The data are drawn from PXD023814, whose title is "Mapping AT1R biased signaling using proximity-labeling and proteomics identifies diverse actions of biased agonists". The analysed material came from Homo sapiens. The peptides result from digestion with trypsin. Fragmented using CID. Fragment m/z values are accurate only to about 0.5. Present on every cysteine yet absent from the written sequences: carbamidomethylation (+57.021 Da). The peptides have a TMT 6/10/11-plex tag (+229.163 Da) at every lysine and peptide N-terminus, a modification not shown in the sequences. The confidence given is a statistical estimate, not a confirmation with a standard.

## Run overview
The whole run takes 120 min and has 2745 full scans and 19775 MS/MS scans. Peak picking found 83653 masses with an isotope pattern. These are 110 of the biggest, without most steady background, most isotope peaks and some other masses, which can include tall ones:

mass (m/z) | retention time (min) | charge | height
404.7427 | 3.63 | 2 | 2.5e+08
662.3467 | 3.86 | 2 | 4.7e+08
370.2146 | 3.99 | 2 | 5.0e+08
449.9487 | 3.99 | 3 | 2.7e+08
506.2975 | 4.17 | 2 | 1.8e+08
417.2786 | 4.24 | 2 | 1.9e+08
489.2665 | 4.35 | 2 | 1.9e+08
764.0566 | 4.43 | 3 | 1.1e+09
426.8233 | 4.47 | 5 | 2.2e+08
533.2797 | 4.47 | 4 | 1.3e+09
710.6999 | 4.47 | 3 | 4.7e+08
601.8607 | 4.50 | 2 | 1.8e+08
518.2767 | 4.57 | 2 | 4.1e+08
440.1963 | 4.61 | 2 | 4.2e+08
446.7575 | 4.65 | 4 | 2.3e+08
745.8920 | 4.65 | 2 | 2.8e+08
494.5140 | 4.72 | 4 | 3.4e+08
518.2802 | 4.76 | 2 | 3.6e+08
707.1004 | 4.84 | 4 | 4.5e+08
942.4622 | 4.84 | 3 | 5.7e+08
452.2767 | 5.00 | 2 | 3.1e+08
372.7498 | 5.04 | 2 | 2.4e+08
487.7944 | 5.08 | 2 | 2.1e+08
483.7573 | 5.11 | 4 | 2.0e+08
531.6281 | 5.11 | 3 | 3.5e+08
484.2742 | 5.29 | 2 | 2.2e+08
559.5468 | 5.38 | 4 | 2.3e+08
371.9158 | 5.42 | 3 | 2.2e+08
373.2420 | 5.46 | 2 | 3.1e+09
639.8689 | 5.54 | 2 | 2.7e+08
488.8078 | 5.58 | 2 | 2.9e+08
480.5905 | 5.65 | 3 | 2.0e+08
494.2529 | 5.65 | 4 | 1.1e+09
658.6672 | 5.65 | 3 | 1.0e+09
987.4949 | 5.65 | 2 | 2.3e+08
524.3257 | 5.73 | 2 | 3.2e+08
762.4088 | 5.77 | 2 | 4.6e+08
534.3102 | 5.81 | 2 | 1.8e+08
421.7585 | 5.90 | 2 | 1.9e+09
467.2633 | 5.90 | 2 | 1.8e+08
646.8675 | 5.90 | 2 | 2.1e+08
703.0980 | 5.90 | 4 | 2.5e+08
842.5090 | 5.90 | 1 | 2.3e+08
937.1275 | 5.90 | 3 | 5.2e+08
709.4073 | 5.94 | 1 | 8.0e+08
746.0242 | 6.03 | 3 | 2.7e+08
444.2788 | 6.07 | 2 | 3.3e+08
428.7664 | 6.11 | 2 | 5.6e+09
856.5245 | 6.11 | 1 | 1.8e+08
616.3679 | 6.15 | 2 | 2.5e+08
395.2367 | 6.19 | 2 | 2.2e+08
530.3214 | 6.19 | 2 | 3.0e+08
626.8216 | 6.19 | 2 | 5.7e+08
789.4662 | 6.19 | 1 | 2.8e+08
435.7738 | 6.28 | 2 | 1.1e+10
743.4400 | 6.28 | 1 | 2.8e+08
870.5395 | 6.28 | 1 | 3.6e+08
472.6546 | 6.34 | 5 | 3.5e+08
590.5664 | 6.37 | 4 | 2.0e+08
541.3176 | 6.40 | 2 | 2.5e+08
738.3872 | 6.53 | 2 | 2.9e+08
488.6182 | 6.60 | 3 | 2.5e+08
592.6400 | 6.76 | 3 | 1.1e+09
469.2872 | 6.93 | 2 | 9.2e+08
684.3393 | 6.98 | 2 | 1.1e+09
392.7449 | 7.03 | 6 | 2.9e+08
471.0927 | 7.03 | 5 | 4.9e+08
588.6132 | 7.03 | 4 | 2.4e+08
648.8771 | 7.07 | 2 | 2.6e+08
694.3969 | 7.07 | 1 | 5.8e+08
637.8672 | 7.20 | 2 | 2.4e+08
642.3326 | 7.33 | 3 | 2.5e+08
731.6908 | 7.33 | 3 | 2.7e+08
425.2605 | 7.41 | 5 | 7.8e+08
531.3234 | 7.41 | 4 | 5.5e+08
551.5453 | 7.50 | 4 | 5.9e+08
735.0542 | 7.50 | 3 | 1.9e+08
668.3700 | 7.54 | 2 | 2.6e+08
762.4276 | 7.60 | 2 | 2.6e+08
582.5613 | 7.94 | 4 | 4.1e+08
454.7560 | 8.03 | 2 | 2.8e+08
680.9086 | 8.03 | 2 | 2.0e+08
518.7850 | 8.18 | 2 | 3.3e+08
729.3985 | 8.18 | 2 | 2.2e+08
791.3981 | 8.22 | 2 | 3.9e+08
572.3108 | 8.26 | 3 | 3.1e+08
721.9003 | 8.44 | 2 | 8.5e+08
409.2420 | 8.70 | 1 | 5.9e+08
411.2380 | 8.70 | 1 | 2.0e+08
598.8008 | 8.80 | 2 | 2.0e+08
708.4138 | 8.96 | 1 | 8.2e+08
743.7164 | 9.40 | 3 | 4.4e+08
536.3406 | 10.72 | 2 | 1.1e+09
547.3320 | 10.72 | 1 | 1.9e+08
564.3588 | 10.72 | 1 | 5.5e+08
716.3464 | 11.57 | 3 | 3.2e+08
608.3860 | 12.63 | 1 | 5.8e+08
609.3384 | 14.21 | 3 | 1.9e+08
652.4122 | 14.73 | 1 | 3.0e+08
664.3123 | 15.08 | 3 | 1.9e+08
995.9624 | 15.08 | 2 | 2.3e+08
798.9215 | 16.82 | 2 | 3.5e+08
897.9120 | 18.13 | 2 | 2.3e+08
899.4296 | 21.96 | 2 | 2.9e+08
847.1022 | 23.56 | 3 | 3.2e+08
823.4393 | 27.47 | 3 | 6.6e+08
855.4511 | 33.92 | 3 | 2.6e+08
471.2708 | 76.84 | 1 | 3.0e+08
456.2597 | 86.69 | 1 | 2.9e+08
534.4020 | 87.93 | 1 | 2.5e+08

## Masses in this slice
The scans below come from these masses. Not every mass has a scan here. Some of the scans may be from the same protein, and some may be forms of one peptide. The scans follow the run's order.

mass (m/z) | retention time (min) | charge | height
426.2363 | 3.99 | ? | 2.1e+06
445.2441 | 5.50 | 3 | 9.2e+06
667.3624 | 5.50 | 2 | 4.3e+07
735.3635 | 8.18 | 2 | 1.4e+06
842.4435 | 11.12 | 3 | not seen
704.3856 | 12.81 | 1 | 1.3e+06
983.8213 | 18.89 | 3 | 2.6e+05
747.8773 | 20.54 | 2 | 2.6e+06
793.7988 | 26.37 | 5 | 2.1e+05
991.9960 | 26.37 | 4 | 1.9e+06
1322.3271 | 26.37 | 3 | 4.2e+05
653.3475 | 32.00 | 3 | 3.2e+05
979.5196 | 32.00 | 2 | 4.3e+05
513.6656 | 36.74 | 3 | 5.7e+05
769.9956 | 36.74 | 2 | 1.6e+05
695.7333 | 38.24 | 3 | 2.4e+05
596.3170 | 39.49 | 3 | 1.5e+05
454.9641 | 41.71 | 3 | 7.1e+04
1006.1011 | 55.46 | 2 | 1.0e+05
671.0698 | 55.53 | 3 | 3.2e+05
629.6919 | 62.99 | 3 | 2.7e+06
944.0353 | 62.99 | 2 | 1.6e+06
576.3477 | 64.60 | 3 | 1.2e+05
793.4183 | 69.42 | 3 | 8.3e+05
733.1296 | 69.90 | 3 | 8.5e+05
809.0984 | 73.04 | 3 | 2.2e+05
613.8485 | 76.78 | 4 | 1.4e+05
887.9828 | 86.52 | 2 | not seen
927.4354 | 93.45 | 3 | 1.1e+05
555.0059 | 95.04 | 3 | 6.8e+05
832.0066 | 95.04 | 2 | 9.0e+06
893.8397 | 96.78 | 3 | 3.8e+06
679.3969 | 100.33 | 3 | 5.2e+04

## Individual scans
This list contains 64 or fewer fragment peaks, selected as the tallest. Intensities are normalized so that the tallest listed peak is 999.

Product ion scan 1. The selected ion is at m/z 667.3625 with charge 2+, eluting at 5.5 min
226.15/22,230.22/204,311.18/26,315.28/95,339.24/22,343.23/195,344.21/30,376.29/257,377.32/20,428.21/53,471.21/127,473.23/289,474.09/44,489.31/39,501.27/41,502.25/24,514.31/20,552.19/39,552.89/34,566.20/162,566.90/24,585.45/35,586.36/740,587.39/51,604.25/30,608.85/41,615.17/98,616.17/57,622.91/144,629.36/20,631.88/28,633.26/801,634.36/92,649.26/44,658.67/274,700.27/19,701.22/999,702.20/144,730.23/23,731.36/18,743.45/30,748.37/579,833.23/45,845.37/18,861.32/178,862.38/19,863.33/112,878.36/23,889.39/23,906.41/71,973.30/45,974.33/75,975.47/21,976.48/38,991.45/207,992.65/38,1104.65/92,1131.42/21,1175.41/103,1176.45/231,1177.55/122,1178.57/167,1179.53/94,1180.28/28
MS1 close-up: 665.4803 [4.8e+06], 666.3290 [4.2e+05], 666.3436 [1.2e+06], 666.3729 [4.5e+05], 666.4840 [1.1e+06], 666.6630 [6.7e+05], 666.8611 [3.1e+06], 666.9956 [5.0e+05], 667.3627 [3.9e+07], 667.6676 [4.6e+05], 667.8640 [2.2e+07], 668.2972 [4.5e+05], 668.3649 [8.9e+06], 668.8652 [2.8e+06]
What each peak is:
a1	315.28
b1	343.23
y1	376.29
y1 M+1	377.32
b2	471.21
y2	473.23
y2 M+1	474.09
b3	586.36
b3 M+1	587.39
y3	633.26
y3 M+1	634.36
b4	701.22
b4 M+1	702.20
y4-H2O	730.23
y4	748.37
y5-H2O	845.37
b5	861.32
b5 M+1	862.38
y5	863.33
y6-H2O	973.30
y6-NH3	974.33
y6-NH3 M+1	975.47
y6	991.45
Likeliest peptide: IQDDCPK, probability 0.99
From: Type-1 angiotensin II receptor (AGTR1, P30556)

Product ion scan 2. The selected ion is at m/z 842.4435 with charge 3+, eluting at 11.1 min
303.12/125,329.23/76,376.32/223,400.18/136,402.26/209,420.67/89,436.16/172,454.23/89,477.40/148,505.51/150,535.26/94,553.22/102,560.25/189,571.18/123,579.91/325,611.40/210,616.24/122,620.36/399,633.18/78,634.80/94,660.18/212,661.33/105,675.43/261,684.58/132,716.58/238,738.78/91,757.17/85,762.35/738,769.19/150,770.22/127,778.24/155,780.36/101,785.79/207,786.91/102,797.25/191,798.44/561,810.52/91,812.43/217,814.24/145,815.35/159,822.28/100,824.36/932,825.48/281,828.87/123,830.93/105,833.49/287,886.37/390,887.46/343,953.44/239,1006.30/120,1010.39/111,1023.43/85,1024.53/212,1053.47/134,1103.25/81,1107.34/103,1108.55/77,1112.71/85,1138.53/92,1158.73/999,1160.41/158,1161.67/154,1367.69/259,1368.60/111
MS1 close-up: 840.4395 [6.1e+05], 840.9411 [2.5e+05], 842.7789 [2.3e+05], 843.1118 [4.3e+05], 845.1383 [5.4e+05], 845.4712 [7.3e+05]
What each peak is:
y2	303.12
b1	329.23
b2	400.18
y3	402.26
y10(2+)	579.91
b11-H2O(2+)	611.40
y5	616.24
b11(2+)	620.36
b12-H2O(2+)	675.43
b12(2+)	684.58
a7	812.43
b8	953.44
b18(2+) or y19-H2O(2+)	1006.30
b9	1010.39
b20-H2O(2+)	1103.25
b10	1138.53
y10	1158.73
b12	1367.69
b12 M+1	1368.60
Likeliest peptide: VAPANSALGQTQPSDQDTLVQR, probability 0.90
From: PDZ and LIM domain protein 5 (PDLIM5, Q96HC4)

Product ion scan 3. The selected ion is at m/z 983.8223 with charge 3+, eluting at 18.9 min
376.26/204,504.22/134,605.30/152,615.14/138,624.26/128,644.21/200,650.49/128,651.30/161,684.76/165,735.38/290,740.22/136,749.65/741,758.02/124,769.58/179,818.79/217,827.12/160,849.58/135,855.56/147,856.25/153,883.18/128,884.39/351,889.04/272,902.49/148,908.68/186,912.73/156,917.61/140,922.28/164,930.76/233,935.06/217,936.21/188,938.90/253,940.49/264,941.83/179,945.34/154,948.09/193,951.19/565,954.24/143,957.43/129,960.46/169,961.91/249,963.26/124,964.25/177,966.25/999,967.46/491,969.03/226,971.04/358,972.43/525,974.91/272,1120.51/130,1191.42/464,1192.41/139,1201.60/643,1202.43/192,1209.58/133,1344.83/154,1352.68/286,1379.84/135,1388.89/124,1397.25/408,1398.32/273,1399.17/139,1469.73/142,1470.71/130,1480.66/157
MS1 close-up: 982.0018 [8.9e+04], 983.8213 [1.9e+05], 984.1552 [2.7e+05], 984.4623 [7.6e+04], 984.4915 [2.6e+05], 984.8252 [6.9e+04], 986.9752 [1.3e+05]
What each peak is: no ion series assigned
Likeliest peptide: no confident match

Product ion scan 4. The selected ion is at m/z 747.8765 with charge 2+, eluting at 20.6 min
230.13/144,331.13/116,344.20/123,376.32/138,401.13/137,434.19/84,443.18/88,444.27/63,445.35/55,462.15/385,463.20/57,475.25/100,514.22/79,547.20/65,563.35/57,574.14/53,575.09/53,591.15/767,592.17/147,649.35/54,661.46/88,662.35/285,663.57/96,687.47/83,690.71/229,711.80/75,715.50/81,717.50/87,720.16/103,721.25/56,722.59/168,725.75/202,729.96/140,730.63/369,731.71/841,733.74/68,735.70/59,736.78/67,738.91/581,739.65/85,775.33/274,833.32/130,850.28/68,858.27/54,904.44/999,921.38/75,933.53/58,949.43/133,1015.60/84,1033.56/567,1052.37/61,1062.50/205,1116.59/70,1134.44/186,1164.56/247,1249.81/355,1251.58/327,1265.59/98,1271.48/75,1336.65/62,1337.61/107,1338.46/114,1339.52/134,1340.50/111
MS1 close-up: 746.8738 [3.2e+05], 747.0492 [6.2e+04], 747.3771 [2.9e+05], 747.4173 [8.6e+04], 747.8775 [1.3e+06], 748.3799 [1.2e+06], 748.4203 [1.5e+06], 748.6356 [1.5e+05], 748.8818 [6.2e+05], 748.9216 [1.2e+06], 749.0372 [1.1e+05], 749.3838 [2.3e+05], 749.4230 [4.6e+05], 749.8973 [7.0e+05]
What each peak is:
b1	331.13
y2-NH3	344.20
a2	434.19
y3 or b2	462.15
a3	563.35
y4 or b3	591.15
b4	662.35
y5	720.16
y5 M+1	721.25
precursor-H2O(2+)	738.91
b5	775.33
y6	833.32
y7	904.44
y8 or b7	1033.56
b8-H2O	1116.59
b8	1134.44
y9	1164.56
Likeliest peptide: TMEALEETWR, probability 0.99
From: Spectrin alpha chain, non-erythrocytic 1 (SPTAN1, Q13813)

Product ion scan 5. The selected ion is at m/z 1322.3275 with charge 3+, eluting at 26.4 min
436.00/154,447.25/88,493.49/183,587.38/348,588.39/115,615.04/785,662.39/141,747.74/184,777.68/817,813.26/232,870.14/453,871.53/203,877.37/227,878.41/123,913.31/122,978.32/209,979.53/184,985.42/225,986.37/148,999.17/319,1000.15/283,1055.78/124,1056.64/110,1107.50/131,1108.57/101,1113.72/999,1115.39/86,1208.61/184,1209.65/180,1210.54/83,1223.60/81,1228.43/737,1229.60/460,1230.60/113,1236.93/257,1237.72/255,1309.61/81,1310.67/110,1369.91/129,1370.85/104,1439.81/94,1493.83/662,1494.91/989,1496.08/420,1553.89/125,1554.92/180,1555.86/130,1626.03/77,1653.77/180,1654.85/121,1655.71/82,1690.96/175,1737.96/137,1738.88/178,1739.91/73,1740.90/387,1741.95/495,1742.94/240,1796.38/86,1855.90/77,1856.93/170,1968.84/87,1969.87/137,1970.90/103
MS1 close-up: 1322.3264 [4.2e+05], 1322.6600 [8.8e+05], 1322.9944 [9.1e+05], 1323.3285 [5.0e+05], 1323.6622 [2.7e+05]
What each peak is:
b4(2+)	436.00
y2	447.25
b5(2+)	493.49
b1	587.38
b1 M+1	588.39
b7(2+)	615.04
y4	662.39
b10(2+)	777.68
b11(2+)	813.26
y6	877.37
y6 M+1	878.41
b13(2+)	913.31
y7	978.32
b5	985.42
b5 M+1	986.37
b15(2+)	999.17
b16(2+)	1055.78
y8	1107.50
y8 M+1	1108.57
y9	1208.61
b7	1228.43
b7 M+1	1229.60
b19(2+)	1236.93
y10	1309.61
y12	1493.83
b10	1553.89
y13	1653.77
y13 M+1	1654.85
b12	1737.96
b12 M+1	1738.88
y14	1740.90
y14 M+1	1741.95
y15	1855.90
y16	1968.84
Likeliest peptide: KPADDQDPIDALSGDLDSCPSTTETSQNTAK, probability 0.99
From: Calpastatin (CAST, P20810)

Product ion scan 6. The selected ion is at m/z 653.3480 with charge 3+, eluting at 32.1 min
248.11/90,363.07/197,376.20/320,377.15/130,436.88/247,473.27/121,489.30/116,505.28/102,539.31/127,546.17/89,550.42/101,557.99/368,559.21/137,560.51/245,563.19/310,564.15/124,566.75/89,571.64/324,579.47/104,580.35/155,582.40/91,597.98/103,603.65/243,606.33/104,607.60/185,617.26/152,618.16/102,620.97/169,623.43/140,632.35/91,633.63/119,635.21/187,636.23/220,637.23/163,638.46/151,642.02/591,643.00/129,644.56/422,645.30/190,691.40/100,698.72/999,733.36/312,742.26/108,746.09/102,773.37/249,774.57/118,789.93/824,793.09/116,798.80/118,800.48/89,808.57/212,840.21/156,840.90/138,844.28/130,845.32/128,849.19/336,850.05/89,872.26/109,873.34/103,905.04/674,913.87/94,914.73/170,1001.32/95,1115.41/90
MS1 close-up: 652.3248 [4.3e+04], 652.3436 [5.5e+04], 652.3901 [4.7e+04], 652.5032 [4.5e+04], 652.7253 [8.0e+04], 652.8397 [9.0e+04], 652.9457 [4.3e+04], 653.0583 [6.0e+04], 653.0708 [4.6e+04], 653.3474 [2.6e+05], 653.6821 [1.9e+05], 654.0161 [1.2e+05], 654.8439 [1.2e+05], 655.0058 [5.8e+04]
What each peak is:
y3	363.07
y5-NH3	546.17
b8(2+)	557.99
y5	563.19
y5 M+1	564.15
b9(2+)	606.33
b10(2+)	642.02
b11(2+)	698.72
b5	773.37
b5 M+1	774.57
y8	844.28
b14(2+)	849.19
b6	872.26
Likeliest peptide: VELSDVQNPAISITEN, probability 0.90
From: Very-long-chain (3R)-3-hydroxyacyl-CoA dehydratase 3 (HACD3, Q9P035)

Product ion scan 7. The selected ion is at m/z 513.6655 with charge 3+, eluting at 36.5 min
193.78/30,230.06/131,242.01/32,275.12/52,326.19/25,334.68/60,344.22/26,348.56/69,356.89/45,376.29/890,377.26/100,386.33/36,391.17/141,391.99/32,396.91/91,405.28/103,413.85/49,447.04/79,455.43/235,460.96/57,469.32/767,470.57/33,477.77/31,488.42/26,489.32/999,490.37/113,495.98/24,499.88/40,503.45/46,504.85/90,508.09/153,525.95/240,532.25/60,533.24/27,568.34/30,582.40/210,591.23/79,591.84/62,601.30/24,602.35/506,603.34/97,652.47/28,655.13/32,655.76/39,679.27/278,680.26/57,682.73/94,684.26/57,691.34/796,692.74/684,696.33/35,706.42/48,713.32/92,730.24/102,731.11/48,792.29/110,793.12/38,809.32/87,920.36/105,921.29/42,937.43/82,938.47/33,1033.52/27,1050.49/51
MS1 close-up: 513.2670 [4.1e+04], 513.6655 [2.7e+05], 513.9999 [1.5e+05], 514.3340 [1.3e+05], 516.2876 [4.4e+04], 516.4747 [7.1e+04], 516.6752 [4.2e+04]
What each peak is:
b2(2+)	275.12
y1	376.29
y1 M+1	377.26
b1	386.33
b4(2+)	405.28
b5(2+)	469.32
y2	489.32
y2 M+1	490.37
y6(2+)	495.98
b6(2+)	525.95
b2-NH3	532.25
b2-NH3 M+1	533.24
b7(2+)	582.40
y3	602.35
y3 M+1	603.34
b3-NH3	679.27
b3-NH3 M+1	680.26
b3	696.33
y4-NH3	713.32
y4	730.24
y4 M+1	731.11
b4	809.32
b5	937.43
b5 M+1	938.47
b6	1050.49
Likeliest peptide: RYFLQLLK, probability 0.99
From: Type-1 angiotensin II receptor (AGTR1, P30556)

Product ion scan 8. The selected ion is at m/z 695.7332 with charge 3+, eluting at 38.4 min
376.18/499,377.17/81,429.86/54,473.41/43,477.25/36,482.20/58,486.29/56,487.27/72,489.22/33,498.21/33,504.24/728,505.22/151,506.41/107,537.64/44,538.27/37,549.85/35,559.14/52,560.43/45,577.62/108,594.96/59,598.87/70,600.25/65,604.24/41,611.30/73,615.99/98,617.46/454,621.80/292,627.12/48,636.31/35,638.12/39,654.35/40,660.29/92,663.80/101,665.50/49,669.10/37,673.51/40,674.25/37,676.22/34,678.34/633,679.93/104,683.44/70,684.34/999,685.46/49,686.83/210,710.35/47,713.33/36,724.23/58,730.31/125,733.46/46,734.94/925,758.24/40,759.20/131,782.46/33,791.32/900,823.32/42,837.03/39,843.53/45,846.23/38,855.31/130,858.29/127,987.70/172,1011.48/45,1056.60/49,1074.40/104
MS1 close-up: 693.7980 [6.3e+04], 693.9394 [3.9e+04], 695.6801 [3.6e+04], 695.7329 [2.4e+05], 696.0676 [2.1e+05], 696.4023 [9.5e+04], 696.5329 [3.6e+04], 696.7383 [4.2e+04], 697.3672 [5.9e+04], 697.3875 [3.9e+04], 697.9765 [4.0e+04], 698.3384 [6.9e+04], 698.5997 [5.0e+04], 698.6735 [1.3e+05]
What each peak is:
y1	376.18
y1 M+1	377.17
y2	504.24
y2 M+1	505.22
y8(2+)	549.85
y3	617.46
b10(2+)	621.80
b4	660.29
y10(2+)	663.80
b11(2+)	678.34
y4	730.31
b12(2+)	734.94
b5	759.20
b13(2+)	791.32
y5	843.53
b14(2+)	855.31
b6	858.29
y7	1011.48
b8	1074.40
Likeliest peptide: DGEEVVESPALLLQK, probability 0.99
From: Obscurin-like protein 1 (OBSL1, O75147)

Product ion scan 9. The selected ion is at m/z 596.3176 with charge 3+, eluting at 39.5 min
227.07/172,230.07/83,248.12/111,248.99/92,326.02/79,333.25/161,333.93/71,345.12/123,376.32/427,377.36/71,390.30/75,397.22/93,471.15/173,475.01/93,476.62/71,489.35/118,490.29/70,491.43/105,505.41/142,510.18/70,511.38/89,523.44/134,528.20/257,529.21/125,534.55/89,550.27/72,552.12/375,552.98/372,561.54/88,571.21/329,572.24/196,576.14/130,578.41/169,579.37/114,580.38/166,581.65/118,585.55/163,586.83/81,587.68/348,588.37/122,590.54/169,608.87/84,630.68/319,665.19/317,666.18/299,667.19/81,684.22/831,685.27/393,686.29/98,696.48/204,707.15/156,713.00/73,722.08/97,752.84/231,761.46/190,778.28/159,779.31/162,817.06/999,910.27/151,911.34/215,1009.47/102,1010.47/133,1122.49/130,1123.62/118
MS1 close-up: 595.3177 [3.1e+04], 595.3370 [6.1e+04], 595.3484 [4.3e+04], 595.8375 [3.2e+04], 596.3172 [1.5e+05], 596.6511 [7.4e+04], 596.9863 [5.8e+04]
What each peak is:
y5(2+)	333.25
b1	345.12
y3	397.22
b7(2+)	505.41
y4-H2O	510.18
y4	528.20
y9(2+)	552.12
b3	571.21
precursor-H2O(3+)	590.54
y10(2+)	608.87
b9(2+)	630.68
y5	665.19
b4	684.22
b4 M+1	685.27
y12-H2O(2+)	713.00
y12(2+)	722.08
b11(2+)	752.84
y6	778.28
b6	910.27
b7	1009.47
b8	1122.49
Likeliest peptide: DPELPEVIHMLQH, probability 0.99
From: Plakophilin-4 (PKP4, Q99569)

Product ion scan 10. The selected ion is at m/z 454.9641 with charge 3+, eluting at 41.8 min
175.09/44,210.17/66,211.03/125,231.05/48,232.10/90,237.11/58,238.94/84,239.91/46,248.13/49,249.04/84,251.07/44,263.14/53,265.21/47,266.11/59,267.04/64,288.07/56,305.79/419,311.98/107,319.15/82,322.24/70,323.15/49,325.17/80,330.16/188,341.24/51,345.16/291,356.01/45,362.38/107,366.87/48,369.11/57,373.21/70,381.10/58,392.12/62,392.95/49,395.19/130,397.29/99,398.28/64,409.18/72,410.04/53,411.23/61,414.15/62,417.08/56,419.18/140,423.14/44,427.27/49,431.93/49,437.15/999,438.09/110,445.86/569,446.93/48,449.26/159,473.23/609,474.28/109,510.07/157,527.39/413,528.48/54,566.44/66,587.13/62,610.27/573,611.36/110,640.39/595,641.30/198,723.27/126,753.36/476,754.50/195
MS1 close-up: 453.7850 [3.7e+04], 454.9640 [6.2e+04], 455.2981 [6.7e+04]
What each peak is:
y1	175.09
y2	232.10
y5(2+)	305.79
y3	345.16
y6(2+)	362.38
b2	414.15
y7(2+)	419.18
b6(2+)	445.86
precursor-H2O(3+)	449.26
y4	473.23
y4 M+1	474.28
b7(2+)	510.07
b3	527.39
b3 M+1	528.48
b8(2+)	566.44
y5	610.27
y5 M+1	611.36
b4	640.39
b4 M+1	641.30
y6	723.27
b5	753.36
b5 M+1	754.50
Likeliest peptide: LALILHQLGR, probability 0.99
From: Tetratricopeptide repeat protein 7B (TTC7B, Q86TV6)

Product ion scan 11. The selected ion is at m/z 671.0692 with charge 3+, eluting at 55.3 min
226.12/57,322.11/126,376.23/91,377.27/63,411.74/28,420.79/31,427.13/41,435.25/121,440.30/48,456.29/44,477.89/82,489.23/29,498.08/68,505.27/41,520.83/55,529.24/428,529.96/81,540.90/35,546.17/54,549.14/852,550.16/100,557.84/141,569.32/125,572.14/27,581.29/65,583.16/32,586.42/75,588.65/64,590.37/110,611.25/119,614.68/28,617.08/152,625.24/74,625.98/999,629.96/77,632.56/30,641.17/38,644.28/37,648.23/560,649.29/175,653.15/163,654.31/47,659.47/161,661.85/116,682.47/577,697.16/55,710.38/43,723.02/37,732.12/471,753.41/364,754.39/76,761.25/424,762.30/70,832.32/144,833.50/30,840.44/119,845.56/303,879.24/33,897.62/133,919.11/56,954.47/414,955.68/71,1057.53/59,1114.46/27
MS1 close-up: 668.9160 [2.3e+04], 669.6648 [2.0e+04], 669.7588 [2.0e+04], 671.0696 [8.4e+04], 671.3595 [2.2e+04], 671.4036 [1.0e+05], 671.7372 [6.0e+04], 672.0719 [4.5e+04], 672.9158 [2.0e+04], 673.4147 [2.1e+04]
What each peak is:
y2	322.11
y3	435.25
b2	456.29
b8(2+)	477.89
y9(2+)	529.24
y4	549.14
y4 M+1	550.16
y10(2+)	557.84
b3	569.32
b10-H2O(2+)	581.29
y11(2+)	586.42
b10(2+)	590.37
b11(2+)	625.98
y12(2+)	629.96
y5	648.23
y5 M+1	649.29
b12(2+) or b4	682.47
b13(2+)	732.12
b5	753.41
b5 M+1	754.39
y6	761.25
y6 M+1	762.30
y7	832.32
y7 M+1	833.50
b6	840.44
b15(2+)	845.56
b7	897.62
b16(2+)	919.11
b8	954.47
y9	1057.53
y10	1114.46
Likeliest peptide: LIILASGGPQALVNIM[Oxidation]R, probability 0.99
From: Catenin beta-1 (CTNNB1, P35222)

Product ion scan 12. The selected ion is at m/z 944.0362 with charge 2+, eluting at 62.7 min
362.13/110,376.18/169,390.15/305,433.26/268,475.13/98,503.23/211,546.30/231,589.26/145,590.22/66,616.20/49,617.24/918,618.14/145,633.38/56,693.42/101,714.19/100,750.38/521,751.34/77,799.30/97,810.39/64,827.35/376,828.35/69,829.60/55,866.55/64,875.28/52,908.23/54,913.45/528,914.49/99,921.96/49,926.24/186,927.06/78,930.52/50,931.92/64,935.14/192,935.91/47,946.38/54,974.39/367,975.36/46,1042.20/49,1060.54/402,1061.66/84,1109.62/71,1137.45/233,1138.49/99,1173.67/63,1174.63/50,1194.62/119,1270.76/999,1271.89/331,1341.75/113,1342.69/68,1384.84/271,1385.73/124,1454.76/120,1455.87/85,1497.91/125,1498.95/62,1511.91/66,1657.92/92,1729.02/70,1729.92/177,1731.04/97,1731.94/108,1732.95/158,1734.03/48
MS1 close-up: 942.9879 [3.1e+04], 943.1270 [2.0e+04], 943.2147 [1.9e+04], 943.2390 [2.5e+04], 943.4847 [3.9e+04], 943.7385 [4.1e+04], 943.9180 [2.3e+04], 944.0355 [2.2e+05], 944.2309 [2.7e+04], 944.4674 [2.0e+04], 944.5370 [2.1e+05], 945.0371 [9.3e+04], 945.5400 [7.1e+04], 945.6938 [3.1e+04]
What each peak is:
a1	362.13
y1	376.18
b1	390.15
y2	433.26
a2	475.13
b2	503.23
y3	546.30
a3	589.26
b3	617.24
b3 M+1	618.14
y4	693.42
b4	714.19
y5	750.38
y5 M+1	751.34
b5-NH3	810.39
b5	827.35
b5 M+1	828.35
y6	913.45
y6 M+1	914.49
precursor-H2O(2+)	935.14
a6	946.38
b6	974.39
b6 M+1	975.36
y7	1060.54
y7 M+1	1061.66
a7	1109.62
b7	1137.45
b7 M+1	1138.49
y8	1173.67
y8 M+1	1174.63
b8	1194.62
y9	1270.76
y9 M+1	1271.89
b9	1341.75
b9 M+1	1342.69
y10	1384.84
y10 M+1	1385.73
b10	1454.76
b10 M+1	1455.87
y11	1497.91
y11 M+1	1498.95
b11	1511.91
Likeliest peptide: CLNPLFYGFLGK, probability 0.99
From: Type-1 angiotensin II receptor (AGTR1, P30556)

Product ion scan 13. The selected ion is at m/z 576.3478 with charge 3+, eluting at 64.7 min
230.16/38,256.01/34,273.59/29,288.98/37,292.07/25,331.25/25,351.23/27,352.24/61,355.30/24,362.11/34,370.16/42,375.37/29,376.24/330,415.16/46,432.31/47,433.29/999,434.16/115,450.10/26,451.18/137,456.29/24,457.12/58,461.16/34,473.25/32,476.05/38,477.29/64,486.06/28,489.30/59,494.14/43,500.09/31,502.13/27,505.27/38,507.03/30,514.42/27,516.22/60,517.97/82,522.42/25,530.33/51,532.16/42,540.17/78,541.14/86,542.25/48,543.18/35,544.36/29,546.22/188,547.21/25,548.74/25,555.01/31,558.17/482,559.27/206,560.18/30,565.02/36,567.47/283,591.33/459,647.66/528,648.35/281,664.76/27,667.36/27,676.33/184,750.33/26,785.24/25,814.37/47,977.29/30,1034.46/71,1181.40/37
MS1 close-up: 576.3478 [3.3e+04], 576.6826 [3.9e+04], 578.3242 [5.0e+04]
Compared with scan 12, the neutral mass is about 160.04 Da lighter. The peaks in common include scan 12's y1, y2, y3 and y5. Shifted by that mass: that scan's b5 to 667.36 (b4 here), b6 to 814.37 (b5 here), b8 to 1034.46 (b7 here), b9 to 1181.40 (b8 here).
What each peak is:
y1	376.24
y2-H2O	415.16
y2	433.29
y2 M+1	434.16
b6(2+)	489.30
b7(2+)	517.97
y3	546.22
y3 M+1	547.21
b8(2+)	591.33
b9(2+)	647.66
b4	667.36
b10(2+) or y4-NH3	676.33
y5	750.33
b5	814.37
b7	1034.46
b8	1181.40
Likeliest peptide: LNPLFYGFLGK, probability 0.99
From: Type-1 angiotensin II receptor (AGTR1, P30556)

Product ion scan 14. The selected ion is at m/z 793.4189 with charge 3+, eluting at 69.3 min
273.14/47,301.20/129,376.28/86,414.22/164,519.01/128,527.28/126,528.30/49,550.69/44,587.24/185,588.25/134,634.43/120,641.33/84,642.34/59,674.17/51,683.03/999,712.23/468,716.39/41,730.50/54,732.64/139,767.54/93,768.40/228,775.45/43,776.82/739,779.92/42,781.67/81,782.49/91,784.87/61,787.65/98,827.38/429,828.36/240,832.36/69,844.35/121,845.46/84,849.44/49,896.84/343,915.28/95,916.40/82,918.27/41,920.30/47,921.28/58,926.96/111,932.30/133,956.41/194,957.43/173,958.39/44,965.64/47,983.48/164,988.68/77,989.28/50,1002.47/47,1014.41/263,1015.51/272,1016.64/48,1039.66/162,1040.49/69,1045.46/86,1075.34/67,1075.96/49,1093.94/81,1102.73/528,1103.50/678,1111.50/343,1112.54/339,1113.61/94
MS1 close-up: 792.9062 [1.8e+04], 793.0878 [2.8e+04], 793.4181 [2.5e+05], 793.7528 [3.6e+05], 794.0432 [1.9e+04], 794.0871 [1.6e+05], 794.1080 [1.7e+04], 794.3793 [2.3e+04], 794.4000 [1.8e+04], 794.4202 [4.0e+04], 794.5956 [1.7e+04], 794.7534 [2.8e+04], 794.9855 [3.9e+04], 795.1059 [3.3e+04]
What each peak is:
a1	273.14
b1	301.20
b2	414.22
b3	527.28
b3 M+1	528.30
y5	587.24
b4	641.33
b11(2+)	683.03
b5	712.23
y6	716.39
b12(2+)	732.64
y15(2+)	776.82
b6	827.38
b6 M+1	828.36
y8	844.35
y8 M+1	845.46
b16(2+)	896.84
y9	915.28
b17(2+)	932.30
y19(2+)	983.48
y10	1014.41
y20(2+)	1039.66
b19(2+)	1045.46
b20(2+)	1102.73
Likeliest peptide: ALINADELASDVAGAEALLDR, carrying a sodium ion in place of a proton (+21.982 Da) at an undetermined site, probability 0.90
From: Spectrin alpha chain, non-erythrocytic 1 (SPTAN1, Q13813)

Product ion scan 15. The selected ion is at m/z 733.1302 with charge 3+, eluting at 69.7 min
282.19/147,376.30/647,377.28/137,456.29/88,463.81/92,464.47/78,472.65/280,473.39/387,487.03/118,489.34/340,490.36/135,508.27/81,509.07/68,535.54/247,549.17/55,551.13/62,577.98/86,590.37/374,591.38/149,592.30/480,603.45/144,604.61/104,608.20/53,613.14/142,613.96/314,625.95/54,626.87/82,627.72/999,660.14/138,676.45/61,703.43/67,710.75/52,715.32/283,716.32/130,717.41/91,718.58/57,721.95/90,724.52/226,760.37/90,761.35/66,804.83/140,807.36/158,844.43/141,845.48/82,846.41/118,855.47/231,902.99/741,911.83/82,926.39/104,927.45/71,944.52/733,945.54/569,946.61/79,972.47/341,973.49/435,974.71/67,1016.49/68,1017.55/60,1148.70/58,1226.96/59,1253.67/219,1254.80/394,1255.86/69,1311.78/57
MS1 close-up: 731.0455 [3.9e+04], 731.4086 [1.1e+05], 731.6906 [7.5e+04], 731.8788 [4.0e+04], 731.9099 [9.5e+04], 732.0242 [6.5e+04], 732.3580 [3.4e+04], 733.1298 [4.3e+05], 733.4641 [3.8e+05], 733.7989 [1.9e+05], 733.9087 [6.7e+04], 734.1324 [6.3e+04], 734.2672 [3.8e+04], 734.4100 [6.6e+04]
What each peak is:
y1	376.30
y1 M+1	377.28
y2	489.34
y8(2+)	508.27
y3	590.37
y3 M+1	591.38
b8(2+)	592.30
b3	603.45
b9(2+)	627.72
y4	703.43
y5	760.37
b13(2+)	804.83
b5	844.43
b5 M+1	845.48
b14(2+)	855.47
b15(2+)	911.83
y7	944.52
b6	972.47
b9	1253.67
Likeliest peptide: LFLLQQPLAPSGLTLK, probability 0.99
From: Rhomboid domain-containing protein 2 (RHBDD2, Q6NTF9)

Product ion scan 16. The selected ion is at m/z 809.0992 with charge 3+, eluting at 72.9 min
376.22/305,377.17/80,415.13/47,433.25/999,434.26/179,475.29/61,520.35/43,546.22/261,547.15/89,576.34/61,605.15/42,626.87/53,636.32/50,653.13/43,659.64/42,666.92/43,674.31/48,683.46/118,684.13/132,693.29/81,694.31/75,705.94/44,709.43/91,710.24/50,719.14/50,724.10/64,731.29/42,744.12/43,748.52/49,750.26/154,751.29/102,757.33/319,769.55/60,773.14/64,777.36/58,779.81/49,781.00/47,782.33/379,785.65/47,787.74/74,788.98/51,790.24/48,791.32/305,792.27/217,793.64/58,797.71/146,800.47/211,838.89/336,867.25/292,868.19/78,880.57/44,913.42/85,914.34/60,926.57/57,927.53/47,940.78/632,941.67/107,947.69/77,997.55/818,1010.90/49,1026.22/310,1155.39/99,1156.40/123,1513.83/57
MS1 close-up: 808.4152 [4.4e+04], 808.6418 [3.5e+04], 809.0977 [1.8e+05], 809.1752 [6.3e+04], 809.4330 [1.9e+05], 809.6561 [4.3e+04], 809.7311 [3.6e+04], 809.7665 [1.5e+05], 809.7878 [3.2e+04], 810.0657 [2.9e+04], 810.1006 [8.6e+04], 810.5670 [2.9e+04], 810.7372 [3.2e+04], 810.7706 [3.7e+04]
Against scan 12, the neutral mass is about 538.22 Da heavier. Recurring here: scan 12's y1, y2, y3, y4, y5 and y6. Shifted by that mass: scan 12's b3 to 1155.39 (b7 here).
What each peak is:
y1	376.22
y1 M+1	377.17
y2-H2O	415.13
y2	433.25
y2 M+1	434.26
y3	546.22
y3 M+1	547.15
b9-H2O(2+)	674.31
b9(2+)	683.46
y4	693.29
y5	750.26
b10(2+)	757.33
b11(2+)	838.89
b12(2+)	867.25
y6	913.42
y6 M+1	914.34
b13(2+)	940.78
b7	1155.39
Likeliest peptide: YFNNCLNPLFYGFLGK, probability 0.90
From: Type-1 angiotensin II receptor (AGTR1, P30556)

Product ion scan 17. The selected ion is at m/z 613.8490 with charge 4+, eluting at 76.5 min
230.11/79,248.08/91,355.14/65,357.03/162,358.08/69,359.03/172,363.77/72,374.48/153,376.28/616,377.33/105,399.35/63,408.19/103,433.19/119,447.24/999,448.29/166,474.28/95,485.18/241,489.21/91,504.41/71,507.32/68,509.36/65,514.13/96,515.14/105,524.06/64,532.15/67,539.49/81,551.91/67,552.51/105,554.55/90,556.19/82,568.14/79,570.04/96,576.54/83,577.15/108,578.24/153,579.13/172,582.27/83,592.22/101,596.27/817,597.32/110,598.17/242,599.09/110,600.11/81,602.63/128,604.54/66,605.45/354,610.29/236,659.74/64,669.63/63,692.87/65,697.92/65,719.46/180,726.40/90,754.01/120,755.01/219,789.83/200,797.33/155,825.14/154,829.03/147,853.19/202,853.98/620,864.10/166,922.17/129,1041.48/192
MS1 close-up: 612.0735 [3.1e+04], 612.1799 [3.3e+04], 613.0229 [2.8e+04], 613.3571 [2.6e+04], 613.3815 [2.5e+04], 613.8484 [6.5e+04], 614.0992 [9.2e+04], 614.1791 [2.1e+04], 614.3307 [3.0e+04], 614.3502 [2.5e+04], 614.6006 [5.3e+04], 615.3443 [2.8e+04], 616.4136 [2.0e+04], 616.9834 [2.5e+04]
What each peak is:
y1	376.28
y1 M+1	377.33
y2	447.24
y2 M+1	448.29
b3	485.18
y14(3+) or b9(2+)	576.54
y3-H2O	592.22
b4	598.17
b4 M+1	599.09
y3	610.29
y11(2+)	719.46
b5	726.40
b12(2+)	754.01
y12(2+)	755.01
b13(2+)	789.83
b6	797.33
b14(2+)	825.14
y14(2+)	864.10
b16(2+)	922.17
y8-H2O	1041.48
Likeliest peptide: IAALQAFADQLIAAGHYAK + a sodium ion in place of a proton (+21.982 Da) (site open), probability 0.90
From: Spectrin alpha chain, non-erythrocytic 1 (SPTAN1, Q13813)

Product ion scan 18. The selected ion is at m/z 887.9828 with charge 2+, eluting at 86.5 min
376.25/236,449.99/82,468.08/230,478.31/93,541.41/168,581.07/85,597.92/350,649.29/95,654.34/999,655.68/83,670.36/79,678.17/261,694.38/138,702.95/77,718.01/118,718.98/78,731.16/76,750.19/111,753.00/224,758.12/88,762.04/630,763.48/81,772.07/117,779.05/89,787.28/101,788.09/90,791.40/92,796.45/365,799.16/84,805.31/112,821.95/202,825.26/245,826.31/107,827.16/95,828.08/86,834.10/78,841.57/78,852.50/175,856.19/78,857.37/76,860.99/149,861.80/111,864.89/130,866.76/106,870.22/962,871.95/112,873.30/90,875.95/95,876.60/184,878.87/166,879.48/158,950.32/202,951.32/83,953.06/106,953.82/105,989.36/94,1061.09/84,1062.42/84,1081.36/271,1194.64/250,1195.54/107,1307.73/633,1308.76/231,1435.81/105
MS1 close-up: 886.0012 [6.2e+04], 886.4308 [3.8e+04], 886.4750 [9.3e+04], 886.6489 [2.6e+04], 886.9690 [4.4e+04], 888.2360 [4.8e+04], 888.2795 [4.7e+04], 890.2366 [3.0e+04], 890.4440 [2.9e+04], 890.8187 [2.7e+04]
What each peak is:
y4-H2O or a2	449.99
y4	468.08
b2	478.31
y5	581.07
b4	678.17
y6	694.38
b5	825.26
b5 M+1	826.31
precursor-H2O(2+)	878.87
y8	950.32
y8 M+1	951.32
b7	1081.36
b8	1194.64
b8 M+1	1195.54
b9	1307.73
b9 M+1	1308.76
b10	1435.81
Likeliest peptide: TFSLFQQLIQSSF, probability 0.99
From: Signal transducer and activator of transcription 1-alpha/beta (STAT1, P42224)

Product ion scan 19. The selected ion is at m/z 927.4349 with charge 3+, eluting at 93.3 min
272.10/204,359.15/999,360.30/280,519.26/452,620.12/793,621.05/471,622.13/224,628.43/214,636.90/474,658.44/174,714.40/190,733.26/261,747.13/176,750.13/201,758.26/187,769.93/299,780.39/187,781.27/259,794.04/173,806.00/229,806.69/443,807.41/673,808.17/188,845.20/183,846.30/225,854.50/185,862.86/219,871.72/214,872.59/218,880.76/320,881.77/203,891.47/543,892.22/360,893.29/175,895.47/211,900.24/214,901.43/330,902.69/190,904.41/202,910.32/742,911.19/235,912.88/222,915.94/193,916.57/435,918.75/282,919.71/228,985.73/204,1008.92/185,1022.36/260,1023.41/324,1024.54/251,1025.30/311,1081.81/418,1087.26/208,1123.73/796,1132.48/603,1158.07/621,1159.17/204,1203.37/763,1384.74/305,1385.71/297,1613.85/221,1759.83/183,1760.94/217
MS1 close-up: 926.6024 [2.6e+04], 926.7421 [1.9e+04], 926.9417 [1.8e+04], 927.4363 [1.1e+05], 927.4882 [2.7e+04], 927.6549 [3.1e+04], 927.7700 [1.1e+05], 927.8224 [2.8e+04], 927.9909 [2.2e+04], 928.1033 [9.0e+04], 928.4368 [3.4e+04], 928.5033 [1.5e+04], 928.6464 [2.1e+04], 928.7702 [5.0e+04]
What each peak is:
y2	272.10
y3	359.15
y3 M+1	360.30
y4	519.26
y5	620.12
y6	733.26
b10(2+)	750.13
b11(2+)	806.69
y8	1022.36
b9	1384.74
b9 M+1	1385.71
Likeliest peptide: CPSCFYNLLNLFCELTCSPR, probability 0.99
From: NPC intracellular cholesterol transporter 1 (NPC1, O15118)

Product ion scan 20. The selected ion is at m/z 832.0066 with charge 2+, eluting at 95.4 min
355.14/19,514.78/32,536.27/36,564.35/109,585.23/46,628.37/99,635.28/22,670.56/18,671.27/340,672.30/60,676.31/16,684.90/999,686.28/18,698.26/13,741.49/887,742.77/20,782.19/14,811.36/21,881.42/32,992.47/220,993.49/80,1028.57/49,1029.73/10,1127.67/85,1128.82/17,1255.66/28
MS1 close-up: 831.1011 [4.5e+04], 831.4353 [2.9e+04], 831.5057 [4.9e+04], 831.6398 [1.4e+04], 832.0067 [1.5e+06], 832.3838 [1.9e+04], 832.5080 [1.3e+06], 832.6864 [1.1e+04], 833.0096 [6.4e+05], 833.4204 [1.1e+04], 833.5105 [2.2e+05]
What each peak is:
y4	536.27
y5	635.28
b4	671.27
b4 M+1	672.30
b6	881.42
y8	992.47
y8 M+1	993.49
b7	1028.57
b7 M+1	1029.73
b8	1127.67
b8 M+1	1128.82
b9	1255.66
Likeliest peptide: LNTIPLFVQLLY, probability 0.90
From: Catenin beta-1 (CTNNB1, P35222) (or a close relative)

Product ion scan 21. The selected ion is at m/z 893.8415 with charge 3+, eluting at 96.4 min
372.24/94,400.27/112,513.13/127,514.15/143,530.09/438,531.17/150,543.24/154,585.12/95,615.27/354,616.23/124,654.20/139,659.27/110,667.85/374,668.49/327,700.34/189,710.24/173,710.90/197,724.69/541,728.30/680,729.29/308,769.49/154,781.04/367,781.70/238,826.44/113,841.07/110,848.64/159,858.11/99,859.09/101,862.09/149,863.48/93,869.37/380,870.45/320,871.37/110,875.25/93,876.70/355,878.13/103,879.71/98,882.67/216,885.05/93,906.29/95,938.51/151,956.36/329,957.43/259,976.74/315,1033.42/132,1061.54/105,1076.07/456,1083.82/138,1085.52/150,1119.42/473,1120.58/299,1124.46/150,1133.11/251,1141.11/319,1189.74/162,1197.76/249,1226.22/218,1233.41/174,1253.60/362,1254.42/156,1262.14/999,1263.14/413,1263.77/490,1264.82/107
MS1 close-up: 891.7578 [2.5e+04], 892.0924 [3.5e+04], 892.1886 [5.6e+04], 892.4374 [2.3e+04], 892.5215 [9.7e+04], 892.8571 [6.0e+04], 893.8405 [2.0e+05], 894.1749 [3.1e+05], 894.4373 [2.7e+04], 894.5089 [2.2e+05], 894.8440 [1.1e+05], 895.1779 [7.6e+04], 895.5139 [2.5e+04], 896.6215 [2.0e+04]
What each peak is: no ion series assigned
Likeliest peptide: no reliable match

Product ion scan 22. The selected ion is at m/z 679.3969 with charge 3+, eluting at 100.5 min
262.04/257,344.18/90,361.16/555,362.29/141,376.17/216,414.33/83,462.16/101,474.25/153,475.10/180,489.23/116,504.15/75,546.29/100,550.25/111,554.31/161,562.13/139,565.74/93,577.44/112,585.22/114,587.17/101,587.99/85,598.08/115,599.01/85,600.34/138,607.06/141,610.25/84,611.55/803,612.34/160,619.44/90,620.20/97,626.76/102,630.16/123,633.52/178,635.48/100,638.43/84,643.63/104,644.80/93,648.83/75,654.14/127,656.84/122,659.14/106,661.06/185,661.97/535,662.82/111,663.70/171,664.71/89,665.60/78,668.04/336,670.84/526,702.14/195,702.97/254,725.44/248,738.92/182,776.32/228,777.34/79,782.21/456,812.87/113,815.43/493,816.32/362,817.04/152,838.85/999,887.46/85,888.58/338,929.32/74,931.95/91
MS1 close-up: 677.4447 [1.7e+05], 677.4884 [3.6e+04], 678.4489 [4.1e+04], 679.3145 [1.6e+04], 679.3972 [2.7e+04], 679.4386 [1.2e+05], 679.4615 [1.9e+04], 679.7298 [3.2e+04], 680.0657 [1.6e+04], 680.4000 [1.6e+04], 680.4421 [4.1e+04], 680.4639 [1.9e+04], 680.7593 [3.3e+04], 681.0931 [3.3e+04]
What each peak is:
y2	262.04
y3	361.16
y3 M+1	362.29
y4	474.25
y5	587.17
b9(2+)	611.55
b10(2+)	668.04
b11(2+)	725.44
b5	776.32
b5 M+1	777.34
b12(2+)	782.21
y7	815.43
b13(2+)	838.85
Likeliest peptide: AIFSQFGQILDILVSR, probability 0.90
From: U1 small nuclear ribonucleoprotein A (SNRPA, P09012)

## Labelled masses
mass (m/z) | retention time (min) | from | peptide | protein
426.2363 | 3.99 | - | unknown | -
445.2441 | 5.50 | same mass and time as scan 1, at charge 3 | IQDDCPK | AGTR1
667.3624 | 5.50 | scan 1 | IQDDCPK | AGTR1
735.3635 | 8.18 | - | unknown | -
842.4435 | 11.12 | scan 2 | VAPANSALGQTQPSDQDTLVQR | PDLIM5
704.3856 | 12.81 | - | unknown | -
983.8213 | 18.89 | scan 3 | unknown | -
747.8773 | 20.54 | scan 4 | TMEALEETWR | SPTAN1
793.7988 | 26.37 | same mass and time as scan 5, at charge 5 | KPADDQDPIDALSGDLDSCPSTTETSQNTAK | CAST
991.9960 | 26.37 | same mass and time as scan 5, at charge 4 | KPADDQDPIDALSGDLDSCPSTTETSQNTAK | CAST
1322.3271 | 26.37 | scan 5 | KPADDQDPIDALSGDLDSCPSTTETSQNTAK | CAST
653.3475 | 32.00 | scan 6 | VELSDVQNPAISITEN | HACD3
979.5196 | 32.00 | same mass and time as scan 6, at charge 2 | VELSDVQNPAISITEN | HACD3
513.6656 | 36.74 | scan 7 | RYFLQLLK | AGTR1
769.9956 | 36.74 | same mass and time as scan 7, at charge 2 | RYFLQLLK | AGTR1
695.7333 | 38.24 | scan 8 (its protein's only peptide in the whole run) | DGEEVVESPALLLQK | OBSL1 (rests on one peptide)
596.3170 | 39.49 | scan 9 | DPELPEVIHMLQH | PKP4
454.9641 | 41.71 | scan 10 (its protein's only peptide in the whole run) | LALILHQLGR | TTC7B (rests on one peptide)
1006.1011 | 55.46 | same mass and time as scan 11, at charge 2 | LIILASGGPQALVNIM[Oxidation]R | CTNNB1
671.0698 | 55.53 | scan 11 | LIILASGGPQALVNIM[Oxidation]R | CTNNB1
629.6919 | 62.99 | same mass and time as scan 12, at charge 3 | CLNPLFYGFLGK | AGTR1
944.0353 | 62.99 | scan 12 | CLNPLFYGFLGK | AGTR1
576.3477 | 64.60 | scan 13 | LNPLFYGFLGK | AGTR1
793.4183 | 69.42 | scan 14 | ALINADELASDVAGAEALLDR + a sodium ion in place of a proton (+21.982 Da) (site open) | SPTAN1
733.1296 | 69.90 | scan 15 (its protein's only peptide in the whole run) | LFLLQQPLAPSGLTLK | RHBDD2 (rests on one peptide)
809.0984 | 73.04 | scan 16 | YFNNCLNPLFYGFLGK | AGTR1
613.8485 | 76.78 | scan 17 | IAALQAFADQLIAAGHYAK and a sodium ion in place of a proton (+21.982 Da), position not fixed by the fragments | SPTAN1
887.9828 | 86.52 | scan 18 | TFSLFQQLIQSSF | STAT1
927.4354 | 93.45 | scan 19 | CPSCFYNLLNLFCELTCSPR | NPC1
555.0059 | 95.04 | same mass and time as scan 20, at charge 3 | LNTIPLFVQLLY | CTNNB1 (or a close relative)
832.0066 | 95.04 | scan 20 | LNTIPLFVQLLY | CTNNB1 (or a close relative)
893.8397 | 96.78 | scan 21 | unknown | -
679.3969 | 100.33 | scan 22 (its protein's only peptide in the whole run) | AIFSQFGQILDILVSR | SNRPA (rests on one peptide)

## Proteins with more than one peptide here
- Scans 1, 7, 12, 13 and 16: 5 peptides of Type-1 angiotensin II receptor (AGTR1, P30556). These scans cover residues 14-20, 292-307 and 311-318 of its 359 residues.
- Scans 4, 14 and 17: 3 peptides of Spectrin alpha chain, non-erythrocytic 1 (SPTAN1, Q13813). These scans cover residues 382-402, 1501-1519 and 2171-2180 of its 2472 residues.
- Scans 11 and 20: 2 peptides of Catenin beta-1 (CTNNB1, P35222). These scans cover residues 313-329 and 593-604 of its 781 residues. 1 of the peptides could also come from a close relative.